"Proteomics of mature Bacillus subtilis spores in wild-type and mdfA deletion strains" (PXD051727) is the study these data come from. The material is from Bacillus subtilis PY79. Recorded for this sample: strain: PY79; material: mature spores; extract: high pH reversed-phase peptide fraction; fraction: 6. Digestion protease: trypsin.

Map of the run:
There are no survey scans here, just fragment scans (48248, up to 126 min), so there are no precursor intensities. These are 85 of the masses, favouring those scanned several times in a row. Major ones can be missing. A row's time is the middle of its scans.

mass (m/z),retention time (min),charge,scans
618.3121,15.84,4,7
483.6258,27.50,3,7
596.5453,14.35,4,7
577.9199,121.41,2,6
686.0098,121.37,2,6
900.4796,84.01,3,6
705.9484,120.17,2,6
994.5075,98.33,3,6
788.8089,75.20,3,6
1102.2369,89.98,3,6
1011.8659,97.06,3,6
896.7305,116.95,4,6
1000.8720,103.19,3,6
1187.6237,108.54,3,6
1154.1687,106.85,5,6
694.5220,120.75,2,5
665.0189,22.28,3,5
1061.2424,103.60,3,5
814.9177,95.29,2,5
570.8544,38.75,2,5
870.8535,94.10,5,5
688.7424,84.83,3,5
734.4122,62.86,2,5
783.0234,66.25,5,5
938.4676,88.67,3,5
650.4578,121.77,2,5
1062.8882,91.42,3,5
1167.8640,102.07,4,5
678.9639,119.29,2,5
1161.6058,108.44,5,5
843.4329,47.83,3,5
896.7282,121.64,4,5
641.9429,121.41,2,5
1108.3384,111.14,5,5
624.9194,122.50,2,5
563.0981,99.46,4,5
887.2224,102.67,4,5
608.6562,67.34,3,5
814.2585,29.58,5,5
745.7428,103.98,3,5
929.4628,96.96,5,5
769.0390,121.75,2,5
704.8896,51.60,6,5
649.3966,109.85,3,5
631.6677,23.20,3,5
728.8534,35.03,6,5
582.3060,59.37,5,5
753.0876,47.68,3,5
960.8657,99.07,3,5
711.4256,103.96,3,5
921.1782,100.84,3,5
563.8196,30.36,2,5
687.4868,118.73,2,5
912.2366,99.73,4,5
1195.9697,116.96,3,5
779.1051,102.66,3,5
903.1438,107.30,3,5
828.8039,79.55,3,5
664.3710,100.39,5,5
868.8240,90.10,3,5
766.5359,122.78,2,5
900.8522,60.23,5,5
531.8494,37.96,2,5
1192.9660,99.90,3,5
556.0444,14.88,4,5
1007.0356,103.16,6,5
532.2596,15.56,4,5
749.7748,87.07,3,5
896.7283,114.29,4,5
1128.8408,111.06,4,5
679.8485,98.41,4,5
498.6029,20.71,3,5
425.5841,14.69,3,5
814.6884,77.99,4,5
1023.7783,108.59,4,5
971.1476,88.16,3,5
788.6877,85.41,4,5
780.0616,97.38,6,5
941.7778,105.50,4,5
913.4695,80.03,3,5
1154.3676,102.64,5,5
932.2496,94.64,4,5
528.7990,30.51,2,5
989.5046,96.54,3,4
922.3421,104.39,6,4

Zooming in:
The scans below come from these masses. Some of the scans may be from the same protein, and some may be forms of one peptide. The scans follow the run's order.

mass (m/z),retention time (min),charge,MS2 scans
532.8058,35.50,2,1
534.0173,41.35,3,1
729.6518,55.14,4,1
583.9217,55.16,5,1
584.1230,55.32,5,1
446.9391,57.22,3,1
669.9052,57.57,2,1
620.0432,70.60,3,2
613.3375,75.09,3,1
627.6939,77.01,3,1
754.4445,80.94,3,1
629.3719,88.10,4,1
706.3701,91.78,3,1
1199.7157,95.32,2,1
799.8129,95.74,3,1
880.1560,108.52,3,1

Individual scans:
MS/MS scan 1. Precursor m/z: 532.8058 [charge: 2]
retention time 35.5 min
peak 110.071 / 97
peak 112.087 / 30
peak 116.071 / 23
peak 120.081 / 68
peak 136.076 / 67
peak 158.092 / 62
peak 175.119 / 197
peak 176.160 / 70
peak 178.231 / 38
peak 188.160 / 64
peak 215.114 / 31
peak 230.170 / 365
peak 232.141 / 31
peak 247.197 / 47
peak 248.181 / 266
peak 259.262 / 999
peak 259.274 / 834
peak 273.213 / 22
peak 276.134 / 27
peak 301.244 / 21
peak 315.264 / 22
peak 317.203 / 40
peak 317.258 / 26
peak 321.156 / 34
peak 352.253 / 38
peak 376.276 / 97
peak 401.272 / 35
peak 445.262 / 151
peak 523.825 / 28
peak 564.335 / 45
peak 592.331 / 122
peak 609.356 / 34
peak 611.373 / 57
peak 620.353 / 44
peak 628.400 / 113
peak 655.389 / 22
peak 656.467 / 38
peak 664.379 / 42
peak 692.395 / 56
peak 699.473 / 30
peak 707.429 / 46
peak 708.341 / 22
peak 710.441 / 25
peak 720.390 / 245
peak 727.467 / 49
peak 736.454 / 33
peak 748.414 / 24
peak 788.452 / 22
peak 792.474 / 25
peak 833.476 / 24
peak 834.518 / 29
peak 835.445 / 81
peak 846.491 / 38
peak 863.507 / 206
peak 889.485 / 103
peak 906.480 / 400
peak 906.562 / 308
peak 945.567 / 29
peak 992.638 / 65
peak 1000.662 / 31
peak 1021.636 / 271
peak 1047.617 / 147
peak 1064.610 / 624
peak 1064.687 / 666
Leading candidate: [+229.1629]-SQFQIGR
Reliability: probable, 90%
Source protein: Uncharacterized RNA methyltransferase YfjO (yfjO, O31545)
Fragment ions:
1064.610,prec+
230.170,intact tag
720.390,b4+
175.119,y1+
445.262,b2+
592.331,b3+
120.081,immonium F
158.092,y1-NH3+
692.395,a4+
564.335,a3+
620.353,y5+
317.203,b1+
232.141,y2+
215.114,y2-NH3+
112.087,immonium R-NH3
748.414,y6+
833.476,b5+

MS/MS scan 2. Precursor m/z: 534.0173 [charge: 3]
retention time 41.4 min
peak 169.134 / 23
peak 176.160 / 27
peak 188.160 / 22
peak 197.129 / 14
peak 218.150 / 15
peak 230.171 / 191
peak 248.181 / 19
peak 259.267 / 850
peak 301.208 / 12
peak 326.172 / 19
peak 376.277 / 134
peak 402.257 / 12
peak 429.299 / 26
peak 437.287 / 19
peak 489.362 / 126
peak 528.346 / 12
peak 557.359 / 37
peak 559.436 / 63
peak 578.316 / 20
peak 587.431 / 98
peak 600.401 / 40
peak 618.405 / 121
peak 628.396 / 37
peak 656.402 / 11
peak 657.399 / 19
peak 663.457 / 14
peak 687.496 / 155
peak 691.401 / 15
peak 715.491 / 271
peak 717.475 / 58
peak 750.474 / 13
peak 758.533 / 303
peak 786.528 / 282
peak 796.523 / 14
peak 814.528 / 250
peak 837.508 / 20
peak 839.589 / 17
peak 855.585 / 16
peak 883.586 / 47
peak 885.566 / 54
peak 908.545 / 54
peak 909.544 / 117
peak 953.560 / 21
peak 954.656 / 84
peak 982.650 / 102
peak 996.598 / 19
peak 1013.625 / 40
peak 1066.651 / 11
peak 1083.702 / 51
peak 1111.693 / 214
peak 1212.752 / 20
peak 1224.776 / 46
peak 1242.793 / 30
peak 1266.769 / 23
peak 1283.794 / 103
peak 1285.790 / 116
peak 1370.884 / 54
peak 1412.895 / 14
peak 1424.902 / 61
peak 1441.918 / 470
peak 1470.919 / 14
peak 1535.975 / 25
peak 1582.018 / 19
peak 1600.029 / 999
Leading candidate: [+229.1629]-K[+229.1629]QAPVELK[+229.1629]
Reliability: secure, 99%
Source protein: Uncharacterized RNA methyltransferase YfjO (yfjO, O31545)
Fragment ions:
758.533,a3+
786.528,b3+
715.491,b2+
814.528,y5+
1111.693,b6+
230.171,intact tag
687.496,a2+
376.277,y1+
489.362,y2+
618.405,y3+
982.650,b5+
587.431,b1+
954.656,a5+
559.436,a1+
717.475,y4+
885.566,y6+
1083.702,a6+
883.586,b4+
1224.776,b7+
1013.625,y7+
600.401,y3-H2O+
326.172,int(PVE)
996.598,y7-NH3+
855.585,a4+
796.523,y5-H2O+
528.346,prec-NH3+++

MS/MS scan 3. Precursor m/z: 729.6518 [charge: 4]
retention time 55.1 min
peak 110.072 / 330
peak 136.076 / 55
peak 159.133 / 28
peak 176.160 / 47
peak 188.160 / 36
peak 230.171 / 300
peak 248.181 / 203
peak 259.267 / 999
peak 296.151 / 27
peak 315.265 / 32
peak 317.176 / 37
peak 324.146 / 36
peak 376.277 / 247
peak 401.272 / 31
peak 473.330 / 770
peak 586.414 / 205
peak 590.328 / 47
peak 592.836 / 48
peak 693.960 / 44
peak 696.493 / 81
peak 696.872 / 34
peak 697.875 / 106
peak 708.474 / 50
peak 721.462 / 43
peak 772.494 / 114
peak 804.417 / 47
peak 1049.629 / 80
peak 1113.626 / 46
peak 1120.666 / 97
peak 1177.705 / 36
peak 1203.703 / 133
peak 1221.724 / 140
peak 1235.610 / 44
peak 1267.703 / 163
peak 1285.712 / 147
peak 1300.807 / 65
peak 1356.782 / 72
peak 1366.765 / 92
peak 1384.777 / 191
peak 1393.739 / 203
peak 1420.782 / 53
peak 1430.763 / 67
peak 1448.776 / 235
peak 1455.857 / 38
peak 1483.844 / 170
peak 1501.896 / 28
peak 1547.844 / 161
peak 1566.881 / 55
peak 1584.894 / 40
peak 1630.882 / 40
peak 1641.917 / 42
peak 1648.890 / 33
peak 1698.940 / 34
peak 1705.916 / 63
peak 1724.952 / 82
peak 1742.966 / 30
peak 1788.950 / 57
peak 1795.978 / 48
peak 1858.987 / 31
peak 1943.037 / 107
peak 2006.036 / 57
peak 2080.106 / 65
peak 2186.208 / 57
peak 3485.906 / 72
Leading candidate: [+229.1629]-K[+229.1629]HGM[+15.9949]ANATYVTGTAEHWLPK[+229.1629]
Reliability: secure, 99%
Source protein: Uncharacterized RNA methyltransferase YfjO (yfjO, O31545)
Fragment ions:
473.330,y2+
110.072,immonium H
230.171,intact tag
376.277,y1+
1448.776,b9+
586.414,y3+
1384.777,b9-CH4SO+
1483.844,b10-CH4SO+
1267.703,y9+
1547.844,b10+
1285.712,b8+
772.494,y4+
1943.037,b15-CH4SO+
1120.666,b7-CH4SO+
696.493,a2+
1049.629,b6-CH4SO+
1430.763,b9-H2O+
2080.106,b16-CH4SO+
1705.916,b12+
1788.950,b13-H2O+
136.076,immonium Y
1420.782,a9+
592.836,b7++
1113.626,b6+
1641.917,b12-CH4SO+
1630.882,y12+
1584.894,b11-CH4SO+
1648.890,b11+
1742.966,b13-CH4SO+

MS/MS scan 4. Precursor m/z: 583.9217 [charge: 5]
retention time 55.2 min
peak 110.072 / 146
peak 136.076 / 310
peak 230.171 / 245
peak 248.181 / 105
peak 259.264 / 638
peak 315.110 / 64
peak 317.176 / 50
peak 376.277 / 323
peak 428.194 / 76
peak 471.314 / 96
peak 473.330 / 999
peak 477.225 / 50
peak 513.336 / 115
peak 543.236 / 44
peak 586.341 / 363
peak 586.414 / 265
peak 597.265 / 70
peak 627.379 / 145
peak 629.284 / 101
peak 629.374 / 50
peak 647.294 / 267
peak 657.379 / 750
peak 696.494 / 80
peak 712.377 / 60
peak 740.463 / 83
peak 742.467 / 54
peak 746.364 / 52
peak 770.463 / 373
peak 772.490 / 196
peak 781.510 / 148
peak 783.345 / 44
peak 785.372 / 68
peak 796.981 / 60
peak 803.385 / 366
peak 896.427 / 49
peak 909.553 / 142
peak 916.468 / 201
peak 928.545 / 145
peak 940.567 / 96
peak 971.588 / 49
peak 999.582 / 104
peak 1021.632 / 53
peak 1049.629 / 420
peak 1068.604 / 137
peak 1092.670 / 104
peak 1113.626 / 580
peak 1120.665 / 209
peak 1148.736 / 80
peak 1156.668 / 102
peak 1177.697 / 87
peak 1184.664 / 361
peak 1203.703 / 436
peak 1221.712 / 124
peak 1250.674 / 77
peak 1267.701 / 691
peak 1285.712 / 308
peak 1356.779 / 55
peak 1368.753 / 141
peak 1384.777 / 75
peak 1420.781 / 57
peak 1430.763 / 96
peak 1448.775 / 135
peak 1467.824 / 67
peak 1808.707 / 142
The same neutral mass as scan 3, in a different charge state and at about the same time. Recurring here: that scan's b6+, b8+, b9+, y1+, y2+, y3+, y4+ and y9+.
Leading candidate: [+229.1629]-K[+229.1629]HGM[+15.9949]ANATYVTGTAEHWLPK[+229.1629]
Reliability: secure, 99%
Source protein: Uncharacterized RNA methyltransferase YfjO (yfjO, O31545)
Fragment ions:
473.330,y2+
1267.701,y9+
1113.626,b6+
1049.629,b6-CH4SO+
1184.664,b7+
376.277,y1+
136.076,immonium Y
1285.712,b8+
586.414,y3+
230.171,intact tag
1120.665,b7-CH4SO+
772.490,y4+
781.510,b3+
110.072,immonium H
928.545,b4+
909.553,y5+
1368.753,y10+
1448.775,b9+
1221.712,b8-CH4SO+
999.582,b5+
1156.668,a7+
1430.763,b9-H2O+
696.494,a2+
1250.674,y9-NH3+
1384.777,b9-CH4SO+
1467.824,y11+
1420.781,a9+
971.588,a5+

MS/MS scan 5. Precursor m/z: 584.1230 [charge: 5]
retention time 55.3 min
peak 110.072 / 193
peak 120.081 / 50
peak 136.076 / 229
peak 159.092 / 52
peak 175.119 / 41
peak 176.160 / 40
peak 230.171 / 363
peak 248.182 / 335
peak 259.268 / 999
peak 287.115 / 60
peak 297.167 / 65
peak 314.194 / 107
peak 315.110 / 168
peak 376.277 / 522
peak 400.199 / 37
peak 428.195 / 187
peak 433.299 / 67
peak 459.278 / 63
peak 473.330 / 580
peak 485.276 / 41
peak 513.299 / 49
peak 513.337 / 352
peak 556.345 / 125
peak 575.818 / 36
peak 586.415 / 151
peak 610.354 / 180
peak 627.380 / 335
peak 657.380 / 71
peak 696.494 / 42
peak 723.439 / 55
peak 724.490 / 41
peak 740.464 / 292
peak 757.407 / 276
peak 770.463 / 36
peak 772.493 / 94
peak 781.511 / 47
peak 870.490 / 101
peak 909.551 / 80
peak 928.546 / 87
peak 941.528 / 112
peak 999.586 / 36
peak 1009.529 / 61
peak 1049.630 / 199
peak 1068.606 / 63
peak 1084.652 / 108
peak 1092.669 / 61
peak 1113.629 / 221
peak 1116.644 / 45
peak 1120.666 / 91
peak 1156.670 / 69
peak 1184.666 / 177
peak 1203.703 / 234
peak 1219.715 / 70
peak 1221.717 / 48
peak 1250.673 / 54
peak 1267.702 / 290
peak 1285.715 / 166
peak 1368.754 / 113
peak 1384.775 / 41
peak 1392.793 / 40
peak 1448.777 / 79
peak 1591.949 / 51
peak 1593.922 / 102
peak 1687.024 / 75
Leading candidate: [+229.1629]-K[+229.1629]HGM[+15.9949]ANATYVTGTAEHWLPK[+229.1629] picked at isotope +1
Reliability: secure, 99%
Source protein: Uncharacterized RNA methyltransferase YfjO (yfjO, O31545)
Fragment ions:
473.330,y2+
376.277,y1+
230.171,intact tag
1267.702,y9+
136.076,immonium Y
1113.629,b6+
1049.630,b6-CH4SO+
110.072,immonium H
1184.666,b7+
1285.715,b8+
586.415,y3+
1368.754,y10+
772.493,y4+
1120.666,b7-CH4SO+
928.546,b4+
909.551,y5+
1448.777,b9+
1156.670,a7+
1250.673,y9-NH3+
159.092,immonium W
1221.717,b8-CH4SO+
781.511,b3+
696.494,a2+
1384.775,b9-CH4SO+
724.490,b2+
999.586,b5+

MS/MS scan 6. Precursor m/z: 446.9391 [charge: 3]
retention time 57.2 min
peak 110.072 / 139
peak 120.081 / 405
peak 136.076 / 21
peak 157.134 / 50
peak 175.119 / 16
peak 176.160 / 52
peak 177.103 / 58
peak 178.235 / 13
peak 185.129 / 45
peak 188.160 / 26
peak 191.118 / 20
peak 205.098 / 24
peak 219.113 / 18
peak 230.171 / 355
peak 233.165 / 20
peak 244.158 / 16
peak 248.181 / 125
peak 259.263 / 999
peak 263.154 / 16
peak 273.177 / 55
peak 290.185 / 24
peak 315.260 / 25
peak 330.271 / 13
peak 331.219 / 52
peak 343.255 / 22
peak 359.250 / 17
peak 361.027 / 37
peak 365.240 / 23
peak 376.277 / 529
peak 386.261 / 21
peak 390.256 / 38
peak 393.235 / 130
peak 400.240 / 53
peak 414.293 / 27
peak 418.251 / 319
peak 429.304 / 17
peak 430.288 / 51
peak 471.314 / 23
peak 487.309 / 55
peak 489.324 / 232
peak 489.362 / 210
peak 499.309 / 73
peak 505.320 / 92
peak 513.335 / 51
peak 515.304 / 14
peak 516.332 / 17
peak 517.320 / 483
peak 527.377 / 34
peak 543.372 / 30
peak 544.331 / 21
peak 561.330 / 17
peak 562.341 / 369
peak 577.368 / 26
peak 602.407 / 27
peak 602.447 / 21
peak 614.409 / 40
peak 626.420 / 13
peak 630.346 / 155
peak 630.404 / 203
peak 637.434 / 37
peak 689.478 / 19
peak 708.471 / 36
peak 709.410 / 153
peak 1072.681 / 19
Leading candidate: [+229.1629]-TSVIFGEK[+229.1629]
Reliability: secure, 99%
Source protein: Uncharacterized RNA methyltransferase YfjO (yfjO, O31545)
Fragment ions:
376.277,y1+
517.320,b3+
120.081,immonium F
562.341,y3+
230.171,intact tag
418.251,b2+
489.324,a3+
630.404,b4+
709.410,y4+
505.320,y2+
499.309,b3-H2O+
177.103,int(FG-CO)
487.309,y2-H2O+
400.240,b2-H2O+
331.219,b1+
390.256,a2+
602.407,a4+
205.098,int(FG)
544.331,y3-H2O+
359.250,y1-NH3+
244.158,y2-H2O++

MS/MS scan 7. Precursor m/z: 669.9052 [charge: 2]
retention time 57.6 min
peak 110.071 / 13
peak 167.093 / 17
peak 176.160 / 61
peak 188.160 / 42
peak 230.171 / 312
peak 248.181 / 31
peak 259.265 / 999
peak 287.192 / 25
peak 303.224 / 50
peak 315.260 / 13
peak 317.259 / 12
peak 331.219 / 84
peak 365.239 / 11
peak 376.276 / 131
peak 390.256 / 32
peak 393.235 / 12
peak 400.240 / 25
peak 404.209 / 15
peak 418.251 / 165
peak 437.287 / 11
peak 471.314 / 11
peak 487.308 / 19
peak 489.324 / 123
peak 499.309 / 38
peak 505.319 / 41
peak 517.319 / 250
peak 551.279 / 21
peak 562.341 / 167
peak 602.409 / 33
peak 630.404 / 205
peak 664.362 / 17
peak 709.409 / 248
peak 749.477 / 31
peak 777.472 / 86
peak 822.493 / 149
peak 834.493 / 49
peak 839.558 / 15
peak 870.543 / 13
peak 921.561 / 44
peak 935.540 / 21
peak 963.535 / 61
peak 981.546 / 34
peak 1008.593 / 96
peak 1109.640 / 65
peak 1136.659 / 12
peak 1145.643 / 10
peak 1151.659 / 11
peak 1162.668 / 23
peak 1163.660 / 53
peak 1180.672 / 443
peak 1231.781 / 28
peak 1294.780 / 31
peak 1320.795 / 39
Same neutral mass as scan 6, in a different charge state and at about the same time. The peaks in common include scan 6's b1+, b2+, b3+, b4+, y1+, y2+, y3+ and y4+.
Leading candidate: [+229.1629]-TSVIFGEK[+229.1629]
Reliability: secure, 99%
Source protein: Uncharacterized RNA methyltransferase YfjO (yfjO, O31545)
Fragment ions:
230.171,intact tag
517.319,b3+
709.409,y4+
630.404,b4+
562.341,y3+
418.251,b2+
822.493,y5+
376.276,y1+
489.324,a3+
1008.593,y7+
777.472,b5+
331.219,b1+
963.535,b7+
303.224,a1+
834.493,b6+
921.561,y6+
505.319,y2+
499.309,b3-H2O+
602.409,a4+
390.256,a2+
749.477,a5+
400.240,b2-H2O+
935.540,a7+
487.308,y2-H2O+

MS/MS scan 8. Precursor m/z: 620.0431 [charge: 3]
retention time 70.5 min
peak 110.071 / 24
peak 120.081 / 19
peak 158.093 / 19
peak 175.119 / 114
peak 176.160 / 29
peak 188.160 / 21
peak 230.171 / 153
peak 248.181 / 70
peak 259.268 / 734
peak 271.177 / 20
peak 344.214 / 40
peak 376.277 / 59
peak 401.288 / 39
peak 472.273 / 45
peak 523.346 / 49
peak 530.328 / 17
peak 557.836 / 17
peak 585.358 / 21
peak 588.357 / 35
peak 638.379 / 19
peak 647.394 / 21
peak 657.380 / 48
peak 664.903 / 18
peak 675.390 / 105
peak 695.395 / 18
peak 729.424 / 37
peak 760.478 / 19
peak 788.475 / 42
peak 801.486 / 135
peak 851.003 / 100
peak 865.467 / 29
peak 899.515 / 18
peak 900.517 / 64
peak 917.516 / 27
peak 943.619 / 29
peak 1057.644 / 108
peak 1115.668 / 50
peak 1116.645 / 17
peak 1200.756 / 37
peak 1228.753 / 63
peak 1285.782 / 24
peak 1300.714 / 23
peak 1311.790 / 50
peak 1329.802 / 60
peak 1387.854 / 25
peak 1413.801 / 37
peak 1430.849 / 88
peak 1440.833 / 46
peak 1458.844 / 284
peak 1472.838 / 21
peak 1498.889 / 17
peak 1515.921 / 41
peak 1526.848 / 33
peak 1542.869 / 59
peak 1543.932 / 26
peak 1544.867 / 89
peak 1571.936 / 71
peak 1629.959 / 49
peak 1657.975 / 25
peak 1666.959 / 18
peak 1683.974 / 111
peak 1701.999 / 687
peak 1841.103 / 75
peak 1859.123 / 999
Leading candidate: [+229.1629]-NQIK[+229.1629]DGLTEILR
Reliability: secure, 99%
Source protein: Uncharacterized protein YloU (yloU, O34318)
Fragment ions:
230.171,intact tag
801.486,y7+
175.119,y1+
1057.644,b5+
472.273,b2+
344.214,b1+
401.288,y3+
729.424,b9++
585.358,b3+
271.177,y2-NH3+
158.093,y1-NH3+
664.903,b8++
557.836,b6++
530.328,y4+

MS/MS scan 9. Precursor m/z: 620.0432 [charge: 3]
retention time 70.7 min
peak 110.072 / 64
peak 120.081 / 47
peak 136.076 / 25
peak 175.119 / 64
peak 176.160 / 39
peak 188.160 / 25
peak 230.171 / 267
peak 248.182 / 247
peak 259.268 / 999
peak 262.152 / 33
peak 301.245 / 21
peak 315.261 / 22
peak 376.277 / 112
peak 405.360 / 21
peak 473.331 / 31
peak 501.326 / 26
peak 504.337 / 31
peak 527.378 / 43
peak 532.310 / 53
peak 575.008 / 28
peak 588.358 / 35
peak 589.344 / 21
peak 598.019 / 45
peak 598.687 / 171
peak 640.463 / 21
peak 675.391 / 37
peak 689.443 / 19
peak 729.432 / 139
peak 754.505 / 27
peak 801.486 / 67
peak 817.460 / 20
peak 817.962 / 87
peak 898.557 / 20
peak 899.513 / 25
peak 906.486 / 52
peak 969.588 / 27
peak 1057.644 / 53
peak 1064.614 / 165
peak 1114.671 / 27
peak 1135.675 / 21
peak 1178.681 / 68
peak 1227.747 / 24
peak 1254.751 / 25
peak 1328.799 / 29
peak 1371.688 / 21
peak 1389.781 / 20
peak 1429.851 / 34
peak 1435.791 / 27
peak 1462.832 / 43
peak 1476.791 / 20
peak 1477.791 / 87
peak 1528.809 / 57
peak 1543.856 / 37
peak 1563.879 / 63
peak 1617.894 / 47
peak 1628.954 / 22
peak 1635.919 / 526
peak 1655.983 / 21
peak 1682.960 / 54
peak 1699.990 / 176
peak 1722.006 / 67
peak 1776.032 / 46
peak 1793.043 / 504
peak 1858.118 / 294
The same precursor as scan 8 and at about the same time. The peaks in common include scan 8's b5+, y1+ and y7+.
Leading candidate: [+229.1629]-NQIK[+229.1629]DGLTEILR
Reliability: probable, 90%
Source protein: Uncharacterized protein YloU (yloU, O34318)
Fragment ions:
1858.118,prec+
230.171,intact tag
801.486,y7+
175.119,y1+
1057.644,b5+
1328.799,b8+
1114.671,b6+
1227.747,b7+

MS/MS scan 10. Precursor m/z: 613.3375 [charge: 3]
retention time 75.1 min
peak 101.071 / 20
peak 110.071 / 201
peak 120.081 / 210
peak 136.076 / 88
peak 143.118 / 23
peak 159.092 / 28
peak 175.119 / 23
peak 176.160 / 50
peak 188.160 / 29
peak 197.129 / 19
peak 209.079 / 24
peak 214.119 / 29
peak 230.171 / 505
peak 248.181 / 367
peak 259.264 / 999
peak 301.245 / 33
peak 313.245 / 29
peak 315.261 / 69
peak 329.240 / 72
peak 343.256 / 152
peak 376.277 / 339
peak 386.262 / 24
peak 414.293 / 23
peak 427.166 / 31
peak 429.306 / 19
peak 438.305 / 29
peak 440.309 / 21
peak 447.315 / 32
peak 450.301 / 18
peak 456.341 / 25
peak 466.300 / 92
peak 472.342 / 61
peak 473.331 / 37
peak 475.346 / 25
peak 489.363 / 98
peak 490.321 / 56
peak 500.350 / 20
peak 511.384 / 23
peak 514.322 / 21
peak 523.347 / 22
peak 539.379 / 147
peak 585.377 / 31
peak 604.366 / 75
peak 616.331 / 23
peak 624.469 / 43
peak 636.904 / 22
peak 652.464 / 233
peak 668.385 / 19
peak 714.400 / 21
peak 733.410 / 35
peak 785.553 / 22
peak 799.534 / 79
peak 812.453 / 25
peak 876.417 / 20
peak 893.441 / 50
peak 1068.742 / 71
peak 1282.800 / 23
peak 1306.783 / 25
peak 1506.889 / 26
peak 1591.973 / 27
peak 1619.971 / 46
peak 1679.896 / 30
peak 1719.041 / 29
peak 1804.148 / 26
Leading candidate: no reliable match

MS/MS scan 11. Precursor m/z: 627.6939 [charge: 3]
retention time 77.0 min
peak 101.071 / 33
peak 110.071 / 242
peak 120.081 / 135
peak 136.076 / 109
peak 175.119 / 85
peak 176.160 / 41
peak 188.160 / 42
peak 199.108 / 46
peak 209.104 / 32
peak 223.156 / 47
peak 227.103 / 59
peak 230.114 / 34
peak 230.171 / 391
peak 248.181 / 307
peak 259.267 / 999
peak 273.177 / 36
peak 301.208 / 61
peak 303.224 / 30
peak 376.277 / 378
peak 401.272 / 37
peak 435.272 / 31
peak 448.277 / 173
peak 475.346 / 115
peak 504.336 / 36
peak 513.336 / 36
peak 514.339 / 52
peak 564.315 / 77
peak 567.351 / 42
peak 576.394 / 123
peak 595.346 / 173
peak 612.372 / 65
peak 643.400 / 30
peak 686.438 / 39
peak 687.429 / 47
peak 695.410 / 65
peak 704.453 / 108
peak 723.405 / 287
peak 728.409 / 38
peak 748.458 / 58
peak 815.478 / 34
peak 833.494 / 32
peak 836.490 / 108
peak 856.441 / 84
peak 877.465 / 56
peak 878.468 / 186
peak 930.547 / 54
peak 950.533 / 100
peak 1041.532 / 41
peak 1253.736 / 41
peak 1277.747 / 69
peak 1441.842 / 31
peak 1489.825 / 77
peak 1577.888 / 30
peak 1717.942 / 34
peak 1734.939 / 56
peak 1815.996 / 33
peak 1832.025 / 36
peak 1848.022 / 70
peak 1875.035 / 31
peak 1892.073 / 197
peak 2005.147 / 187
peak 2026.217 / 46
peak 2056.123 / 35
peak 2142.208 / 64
Leading candidate: [+229.1629]-AFFQLNPEQTVK[+229.1629] picked at isotope +1
Reliability: secure, 99%
Source protein: Uncharacterized RNA methyltransferase YfjO (yfjO, O31545)
Fragment ions:
230.171,intact tag
376.277,y1+
723.405,b4+
595.346,b3+
448.277,b2+
120.081,immonium F
576.394,y3+
475.346,y2+
704.453,y4+
836.490,b5+
950.533,b6+
695.410,a4+
301.208,b1+
930.547,y6+
687.429,y4-NH3+
567.351,a3+
686.438,y4-H2O+
815.478,y5-H2O+
101.071,immonium Q
833.494,y5+

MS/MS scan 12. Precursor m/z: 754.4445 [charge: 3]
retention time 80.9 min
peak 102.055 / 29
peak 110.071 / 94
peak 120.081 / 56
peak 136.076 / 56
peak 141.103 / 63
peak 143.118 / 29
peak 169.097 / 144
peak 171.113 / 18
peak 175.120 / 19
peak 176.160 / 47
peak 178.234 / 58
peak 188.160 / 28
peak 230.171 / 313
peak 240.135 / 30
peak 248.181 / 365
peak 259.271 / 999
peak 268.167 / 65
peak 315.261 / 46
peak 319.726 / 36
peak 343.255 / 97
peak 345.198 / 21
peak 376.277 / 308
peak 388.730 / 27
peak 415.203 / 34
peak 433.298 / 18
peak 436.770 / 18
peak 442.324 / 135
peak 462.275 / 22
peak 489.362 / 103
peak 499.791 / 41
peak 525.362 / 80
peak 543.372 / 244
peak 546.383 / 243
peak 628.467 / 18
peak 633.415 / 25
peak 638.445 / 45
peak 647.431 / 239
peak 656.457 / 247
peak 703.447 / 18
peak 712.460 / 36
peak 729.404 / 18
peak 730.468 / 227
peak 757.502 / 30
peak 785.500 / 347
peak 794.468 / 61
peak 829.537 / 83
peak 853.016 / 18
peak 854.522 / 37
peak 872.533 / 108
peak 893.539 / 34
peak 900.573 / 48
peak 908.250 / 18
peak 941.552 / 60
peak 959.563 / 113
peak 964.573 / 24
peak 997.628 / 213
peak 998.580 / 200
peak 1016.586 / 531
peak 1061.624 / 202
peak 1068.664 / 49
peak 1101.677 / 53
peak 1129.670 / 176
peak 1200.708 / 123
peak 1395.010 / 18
Leading candidate: [+229.1629]-IVTIESSGIAPAVM[+15.9949]TGLK[+229.1629]
Reliability: secure, 99%
Source protein: Xanthine phosphoribosyltransferase (xpt, P42085)
Fragment ions:
1016.586,b8+
785.500,b5+
230.171,intact tag
376.277,y1+
656.457,b4+
543.372,b3+
546.383,y3+
647.431,y4+
730.468,y5-CH4SO+
997.628,y8-CH4SO+
1061.624,y8+
998.580,b8-H2O+
1129.670,b9+
169.097,int(AP)
442.324,b2+
1200.708,b10+
959.563,b7+
872.533,b6+
489.362,y2+
343.255,b1+
829.537,y6-CH4SO+
525.362,b3-H2O+
268.167,int(PAV)
141.103,int(AP-CO)
794.468,y5+
941.552,b7-H2O+
1101.677,a9+
1068.664,y9-CH4SO+
900.573,y7-CH4SO+
315.261,a1+
638.445,b4-H2O+
854.522,b6-H2O+
893.539,y6+
415.203,int(PAVM[+15.9949])
240.135,int(APA)
757.502,a5+
143.118,int(GI-CO)
102.055,immonium E
388.730,y5-H2O++
964.573,y7+
171.113,int(GI)

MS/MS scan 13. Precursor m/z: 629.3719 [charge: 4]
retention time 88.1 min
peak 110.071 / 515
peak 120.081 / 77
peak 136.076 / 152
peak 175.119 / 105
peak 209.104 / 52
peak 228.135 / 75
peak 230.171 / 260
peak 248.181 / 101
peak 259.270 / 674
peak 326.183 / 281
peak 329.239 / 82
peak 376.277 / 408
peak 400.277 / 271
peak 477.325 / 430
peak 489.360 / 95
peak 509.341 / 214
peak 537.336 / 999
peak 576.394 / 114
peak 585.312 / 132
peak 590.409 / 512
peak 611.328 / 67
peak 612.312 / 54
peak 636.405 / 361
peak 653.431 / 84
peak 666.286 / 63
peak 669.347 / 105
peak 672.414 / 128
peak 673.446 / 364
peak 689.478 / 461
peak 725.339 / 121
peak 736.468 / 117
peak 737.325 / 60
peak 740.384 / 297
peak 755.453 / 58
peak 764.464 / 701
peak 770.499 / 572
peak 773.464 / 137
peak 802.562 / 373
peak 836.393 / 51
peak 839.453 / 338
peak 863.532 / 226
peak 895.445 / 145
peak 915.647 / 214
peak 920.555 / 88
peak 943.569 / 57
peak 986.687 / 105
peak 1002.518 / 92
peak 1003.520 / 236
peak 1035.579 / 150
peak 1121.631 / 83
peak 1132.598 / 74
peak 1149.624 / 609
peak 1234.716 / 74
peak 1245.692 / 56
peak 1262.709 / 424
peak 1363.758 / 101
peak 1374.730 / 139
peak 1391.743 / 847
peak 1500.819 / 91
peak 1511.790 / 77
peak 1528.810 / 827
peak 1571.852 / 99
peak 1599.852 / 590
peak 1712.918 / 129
Leading candidate: [+229.1629]-VAHVQVGN[+0.9840]NLEHALLVLTK[+229.1629]
Reliability: probable, 90%
Also possible: [+229.1629]-VAHVQVGNN[+0.9840]LEHALLVLTK[+229.1629] (outside chance, 10%)
These differ only in where the modification sits.
Source protein: Cyclic di-AMP receptor B (darB, O31698)
Fragment ions for the first candidate:
537.336,b3+
1391.743,b11+
1528.810,b12+
764.464,b5+
1149.624,b9+
1599.852,b13+
110.071,immonium H
590.409,y3+
689.478,y4+
477.325,y2+
1262.709,b10+
376.277,y1+
802.562,y5+
636.405,b4+
400.277,b2+
230.171,intact tag
863.532,b6+
509.341,a3+
915.647,y6+
1035.579,b8+
1374.730,b11-NH3+
1712.918,b14+
736.468,a5+
986.687,y7+
1363.758,a11+
1571.852,a13+
1500.819,a12+
920.555,b7+
1121.631,a9+
329.239,b1+
1511.790,b12-NH3+
228.135,int(VQ)
1132.598,b9-NH3+
1234.716,a10+
1245.692,b10-NH3+
209.104,int(AH)

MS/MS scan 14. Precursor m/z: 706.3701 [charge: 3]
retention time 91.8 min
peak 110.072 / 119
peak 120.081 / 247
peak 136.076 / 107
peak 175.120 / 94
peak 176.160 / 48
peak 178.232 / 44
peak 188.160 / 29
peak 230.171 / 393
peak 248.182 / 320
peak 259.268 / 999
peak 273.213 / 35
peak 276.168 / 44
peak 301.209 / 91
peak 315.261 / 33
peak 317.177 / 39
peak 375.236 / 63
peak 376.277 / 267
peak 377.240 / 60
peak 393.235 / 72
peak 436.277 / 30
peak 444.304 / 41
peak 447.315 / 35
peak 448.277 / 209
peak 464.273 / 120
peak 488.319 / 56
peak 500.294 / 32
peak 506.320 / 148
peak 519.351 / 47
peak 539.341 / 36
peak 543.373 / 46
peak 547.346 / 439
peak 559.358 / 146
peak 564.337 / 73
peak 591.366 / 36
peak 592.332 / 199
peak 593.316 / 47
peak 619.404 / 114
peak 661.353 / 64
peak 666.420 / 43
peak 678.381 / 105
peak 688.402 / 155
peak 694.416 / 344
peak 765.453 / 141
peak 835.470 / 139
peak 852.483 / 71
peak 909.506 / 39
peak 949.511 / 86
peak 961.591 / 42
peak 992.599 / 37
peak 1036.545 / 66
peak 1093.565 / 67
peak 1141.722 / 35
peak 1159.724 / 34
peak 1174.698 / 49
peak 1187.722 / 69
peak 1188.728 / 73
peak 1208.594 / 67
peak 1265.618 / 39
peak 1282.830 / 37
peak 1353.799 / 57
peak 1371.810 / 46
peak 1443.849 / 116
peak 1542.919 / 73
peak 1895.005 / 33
Leading candidate: [+229.1629]-FAVFASGN[+0.9840]GSNFEAIVTR
Reliability: secure, 98%
Source protein: Phosphoribosylglycinamide formyltransferase (purN, P12040)
Fragment ions:
547.346,b3+
230.171,intact tag
694.416,b4+
120.081,immonium F
448.277,b2+
688.402,y6+
559.358,y5+
765.453,b5+
835.470,y7+
175.120,y1+
949.511,y8+
852.483,b6+
1208.594,y11+
1093.565,y10+
1036.545,y9+
375.236,y3+
377.240,b1+
488.319,y4+
519.351,a3+
276.168,y2+
666.420,a4+
1265.618,y12+
909.506,b7+

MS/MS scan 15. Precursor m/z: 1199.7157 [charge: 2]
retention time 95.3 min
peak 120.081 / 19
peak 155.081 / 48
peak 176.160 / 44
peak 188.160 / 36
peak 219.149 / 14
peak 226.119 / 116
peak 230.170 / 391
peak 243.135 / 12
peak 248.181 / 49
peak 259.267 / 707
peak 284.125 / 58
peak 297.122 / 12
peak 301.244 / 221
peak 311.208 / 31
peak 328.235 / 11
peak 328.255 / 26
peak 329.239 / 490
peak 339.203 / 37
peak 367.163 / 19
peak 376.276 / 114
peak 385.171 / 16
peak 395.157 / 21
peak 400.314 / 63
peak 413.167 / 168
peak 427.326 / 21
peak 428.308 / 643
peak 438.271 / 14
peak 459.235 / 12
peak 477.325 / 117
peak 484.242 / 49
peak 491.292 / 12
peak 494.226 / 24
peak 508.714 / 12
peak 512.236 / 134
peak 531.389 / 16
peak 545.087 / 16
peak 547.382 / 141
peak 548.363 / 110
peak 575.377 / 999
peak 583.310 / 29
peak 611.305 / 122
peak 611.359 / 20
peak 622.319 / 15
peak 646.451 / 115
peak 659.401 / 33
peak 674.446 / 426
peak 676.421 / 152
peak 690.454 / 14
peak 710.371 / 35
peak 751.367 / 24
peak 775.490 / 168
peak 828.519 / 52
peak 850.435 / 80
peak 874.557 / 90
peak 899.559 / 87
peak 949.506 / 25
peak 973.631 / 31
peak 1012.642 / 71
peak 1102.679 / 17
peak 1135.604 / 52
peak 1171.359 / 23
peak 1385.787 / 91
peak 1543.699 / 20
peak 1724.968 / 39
Leading candidate: [+229.1629]-VVFVPGALPGEEVVVQATK[+229.1629] picked at isotope +1
Reliability: secure, 99%
Source protein: Uncharacterized RNA methyltransferase YfjO (yfjO, O31545)
Fragment ions:
575.377,b3+
428.308,b2+
329.239,b1+
674.446,b4+
230.170,intact tag
301.244,a1+
775.490,y5+
413.167,int(PGEE)
676.421,y4+
547.382,a3+
512.236,int(PGEEV)
611.305,int(PGEEVV)
477.325,y2+
226.119,int(PGA)
646.451,a4+
376.276,y1+
548.363,y3+
1385.787,y11+
874.557,y6+
899.559,b7+
1012.642,b8+
400.314,a2+
284.125,int(PGE)
828.519,b6+
155.081,int(PG)
339.203,int(PGAL)
659.401,y4-NH3+
973.631,y7+
120.081,immonium F
1102.679,y8+

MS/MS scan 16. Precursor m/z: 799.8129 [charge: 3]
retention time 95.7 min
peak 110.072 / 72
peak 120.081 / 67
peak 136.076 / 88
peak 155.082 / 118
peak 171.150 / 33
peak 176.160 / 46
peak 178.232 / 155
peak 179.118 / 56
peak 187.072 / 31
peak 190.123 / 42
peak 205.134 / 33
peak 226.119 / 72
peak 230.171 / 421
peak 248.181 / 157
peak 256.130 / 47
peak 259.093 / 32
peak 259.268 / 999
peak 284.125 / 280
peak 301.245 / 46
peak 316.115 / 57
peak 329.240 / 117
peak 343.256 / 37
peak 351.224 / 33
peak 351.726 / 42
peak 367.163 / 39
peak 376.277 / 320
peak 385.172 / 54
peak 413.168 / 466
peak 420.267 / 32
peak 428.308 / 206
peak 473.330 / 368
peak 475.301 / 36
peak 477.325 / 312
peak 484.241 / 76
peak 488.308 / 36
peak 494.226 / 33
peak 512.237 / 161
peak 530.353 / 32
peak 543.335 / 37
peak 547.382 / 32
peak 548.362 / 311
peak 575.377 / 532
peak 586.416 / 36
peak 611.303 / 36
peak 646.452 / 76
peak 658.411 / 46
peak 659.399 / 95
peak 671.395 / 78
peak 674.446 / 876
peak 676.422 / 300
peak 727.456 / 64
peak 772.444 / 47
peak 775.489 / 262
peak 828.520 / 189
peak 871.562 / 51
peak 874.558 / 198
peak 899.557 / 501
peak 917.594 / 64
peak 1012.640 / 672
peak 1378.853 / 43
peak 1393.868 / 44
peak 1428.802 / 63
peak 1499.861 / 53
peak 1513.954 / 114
Leading candidate: [+229.1629]-VVFVPGALPGEEVVVQATK[+229.1629]
Reliability: secure, 99%
Source protein: Uncharacterized RNA methyltransferase YfjO (yfjO, O31545)
Fragment ions:
674.446,b4+
1012.640,b8+
575.377,b3+
899.557,b7+
413.168,int(PGEE)
230.171,intact tag
376.277,y1+
477.325,y2+
548.362,y3+
676.422,y4+
284.125,int(PGE)
775.489,y5+
428.308,b2+
874.558,y6+
828.520,b6+
512.237,int(PGEEV)
155.082,int(PG)
329.240,b1+
659.399,y4-NH3+
646.452,a4+
226.119,int(PGA)
120.081,immonium F
316.115,int(GEE)
871.562,a7+
658.411,y4-H2O+
301.245,a1+
611.303,int(PGEEVV)
530.353,y3-H2O+
259.093,int(EE)
547.382,a3+
187.072,int(GE)

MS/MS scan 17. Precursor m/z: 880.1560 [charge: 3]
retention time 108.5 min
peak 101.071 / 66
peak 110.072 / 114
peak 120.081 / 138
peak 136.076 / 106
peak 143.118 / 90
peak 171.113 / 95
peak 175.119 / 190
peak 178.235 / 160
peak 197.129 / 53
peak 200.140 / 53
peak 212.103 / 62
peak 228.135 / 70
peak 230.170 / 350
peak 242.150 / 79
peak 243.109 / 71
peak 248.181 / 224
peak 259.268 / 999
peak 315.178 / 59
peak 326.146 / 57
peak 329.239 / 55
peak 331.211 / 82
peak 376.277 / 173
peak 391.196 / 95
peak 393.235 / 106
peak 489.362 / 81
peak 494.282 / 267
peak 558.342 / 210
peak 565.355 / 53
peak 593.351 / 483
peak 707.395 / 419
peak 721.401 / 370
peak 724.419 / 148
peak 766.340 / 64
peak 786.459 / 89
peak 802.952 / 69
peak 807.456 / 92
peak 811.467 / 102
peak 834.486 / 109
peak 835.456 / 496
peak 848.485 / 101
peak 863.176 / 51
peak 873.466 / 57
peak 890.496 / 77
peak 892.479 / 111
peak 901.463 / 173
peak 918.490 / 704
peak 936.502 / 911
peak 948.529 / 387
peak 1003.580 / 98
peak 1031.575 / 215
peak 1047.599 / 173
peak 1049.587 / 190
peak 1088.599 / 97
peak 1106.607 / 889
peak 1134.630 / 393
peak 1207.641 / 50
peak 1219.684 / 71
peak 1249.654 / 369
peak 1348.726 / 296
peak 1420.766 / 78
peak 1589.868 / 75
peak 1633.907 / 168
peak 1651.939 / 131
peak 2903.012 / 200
Leading candidate: [+229.1629]-YTVNQTIGLAVDSVNIYVQGVR
Reliability: secure, 99%
Source protein: Uncharacterized protein YloU (yloU, O34318)
Fragment ions:
936.502,b6+
1106.607,b8+
918.490,b6-H2O+
835.456,b5+
593.351,b3+
707.395,b4+
1134.630,y10+
948.529,y8+
721.401,y6+
1249.654,y11+
230.170,intact tag
1348.726,y12+
494.282,b2+
1031.575,b7-H2O+
558.342,y5+
175.119,y1+
1049.587,b7+
1047.599,y9+
834.486,y7+
136.076,immonium Y
393.235,b1+
1088.599,b8-H2O+
391.196,int(NIY)
171.113,int(IG)
807.456,a5+
143.118,int(IG-CO)
331.211,y3+
242.150,int(GLA)
1589.868,y15+
1219.684,b9+
243.109,int(NQ)
228.135,int(NI)
101.071,immonium Q
200.140,int(NI-CO)
565.355,a3+

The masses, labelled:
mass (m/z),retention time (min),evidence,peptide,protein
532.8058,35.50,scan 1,[+229.1629]-SQFQIGR,yfjO
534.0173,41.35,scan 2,[+229.1629]-K[+229.1629]QAPVELK[+229.1629],yfjO
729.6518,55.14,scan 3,[+229.1629]-K[+229.1629]HGM[+15.9949]ANATYVTGTAEHWLPK[+229.1629],yfjO
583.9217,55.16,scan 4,[+229.1629]-K[+229.1629]HGM[+15.9949]ANATYVTGTAEHWLPK[+229.1629],yfjO
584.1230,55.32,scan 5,[+229.1629]-K[+229.1629]HGM[+15.9949]ANATYVTGTAEHWLPK[+229.1629] picked at isotope +1,yfjO
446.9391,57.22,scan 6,[+229.1629]-TSVIFGEK[+229.1629],yfjO
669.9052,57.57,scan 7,[+229.1629]-TSVIFGEK[+229.1629],yfjO
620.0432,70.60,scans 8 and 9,[+229.1629]-NQIK[+229.1629]DGLTEILR,yloU
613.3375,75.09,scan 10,unlabelled,-
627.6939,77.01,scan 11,[+229.1629]-AFFQLNPEQTVK[+229.1629] picked at isotope +1,yfjO
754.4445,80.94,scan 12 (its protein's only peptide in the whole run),[+229.1629]-IVTIESSGIAPAVM[+15.9949]TGLK[+229.1629],xpt (rests on one peptide)
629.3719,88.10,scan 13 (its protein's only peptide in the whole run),[+229.1629]-VAHVQVGN[+0.9840]NLEHALLVLTK[+229.1629] (site uncertain),darB (rests on one peptide)
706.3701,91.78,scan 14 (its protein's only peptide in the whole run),[+229.1629]-FAVFASGN[+0.9840]GSNFEAIVTR,purN (rests on one peptide)
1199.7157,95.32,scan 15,[+229.1629]-VVFVPGALPGEEVVVQATK[+229.1629] picked at isotope +1,yfjO
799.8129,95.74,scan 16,[+229.1629]-VVFVPGALPGEEVVVQATK[+229.1629],yfjO
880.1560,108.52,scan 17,[+229.1629]-YTVNQTIGLAVDSVNIYVQGVR,yloU

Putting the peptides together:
- Scans 1, 2, 3, 4, 5, 6, 7, 11, 15 and 16: 6 peptides of Uncharacterized RNA methyltransferase YfjO (yfjO, O31545). These scans cover residues 6-13, 39-57, 142-148, 261-268, 293-304 and 361-380 of its 466 residues.
- Scans 8, 9 and 17: 2 peptides of Uncharacterized protein YloU (yloU, O34318). These scans cover residues 40-51 and 95-116 of its 120 residues.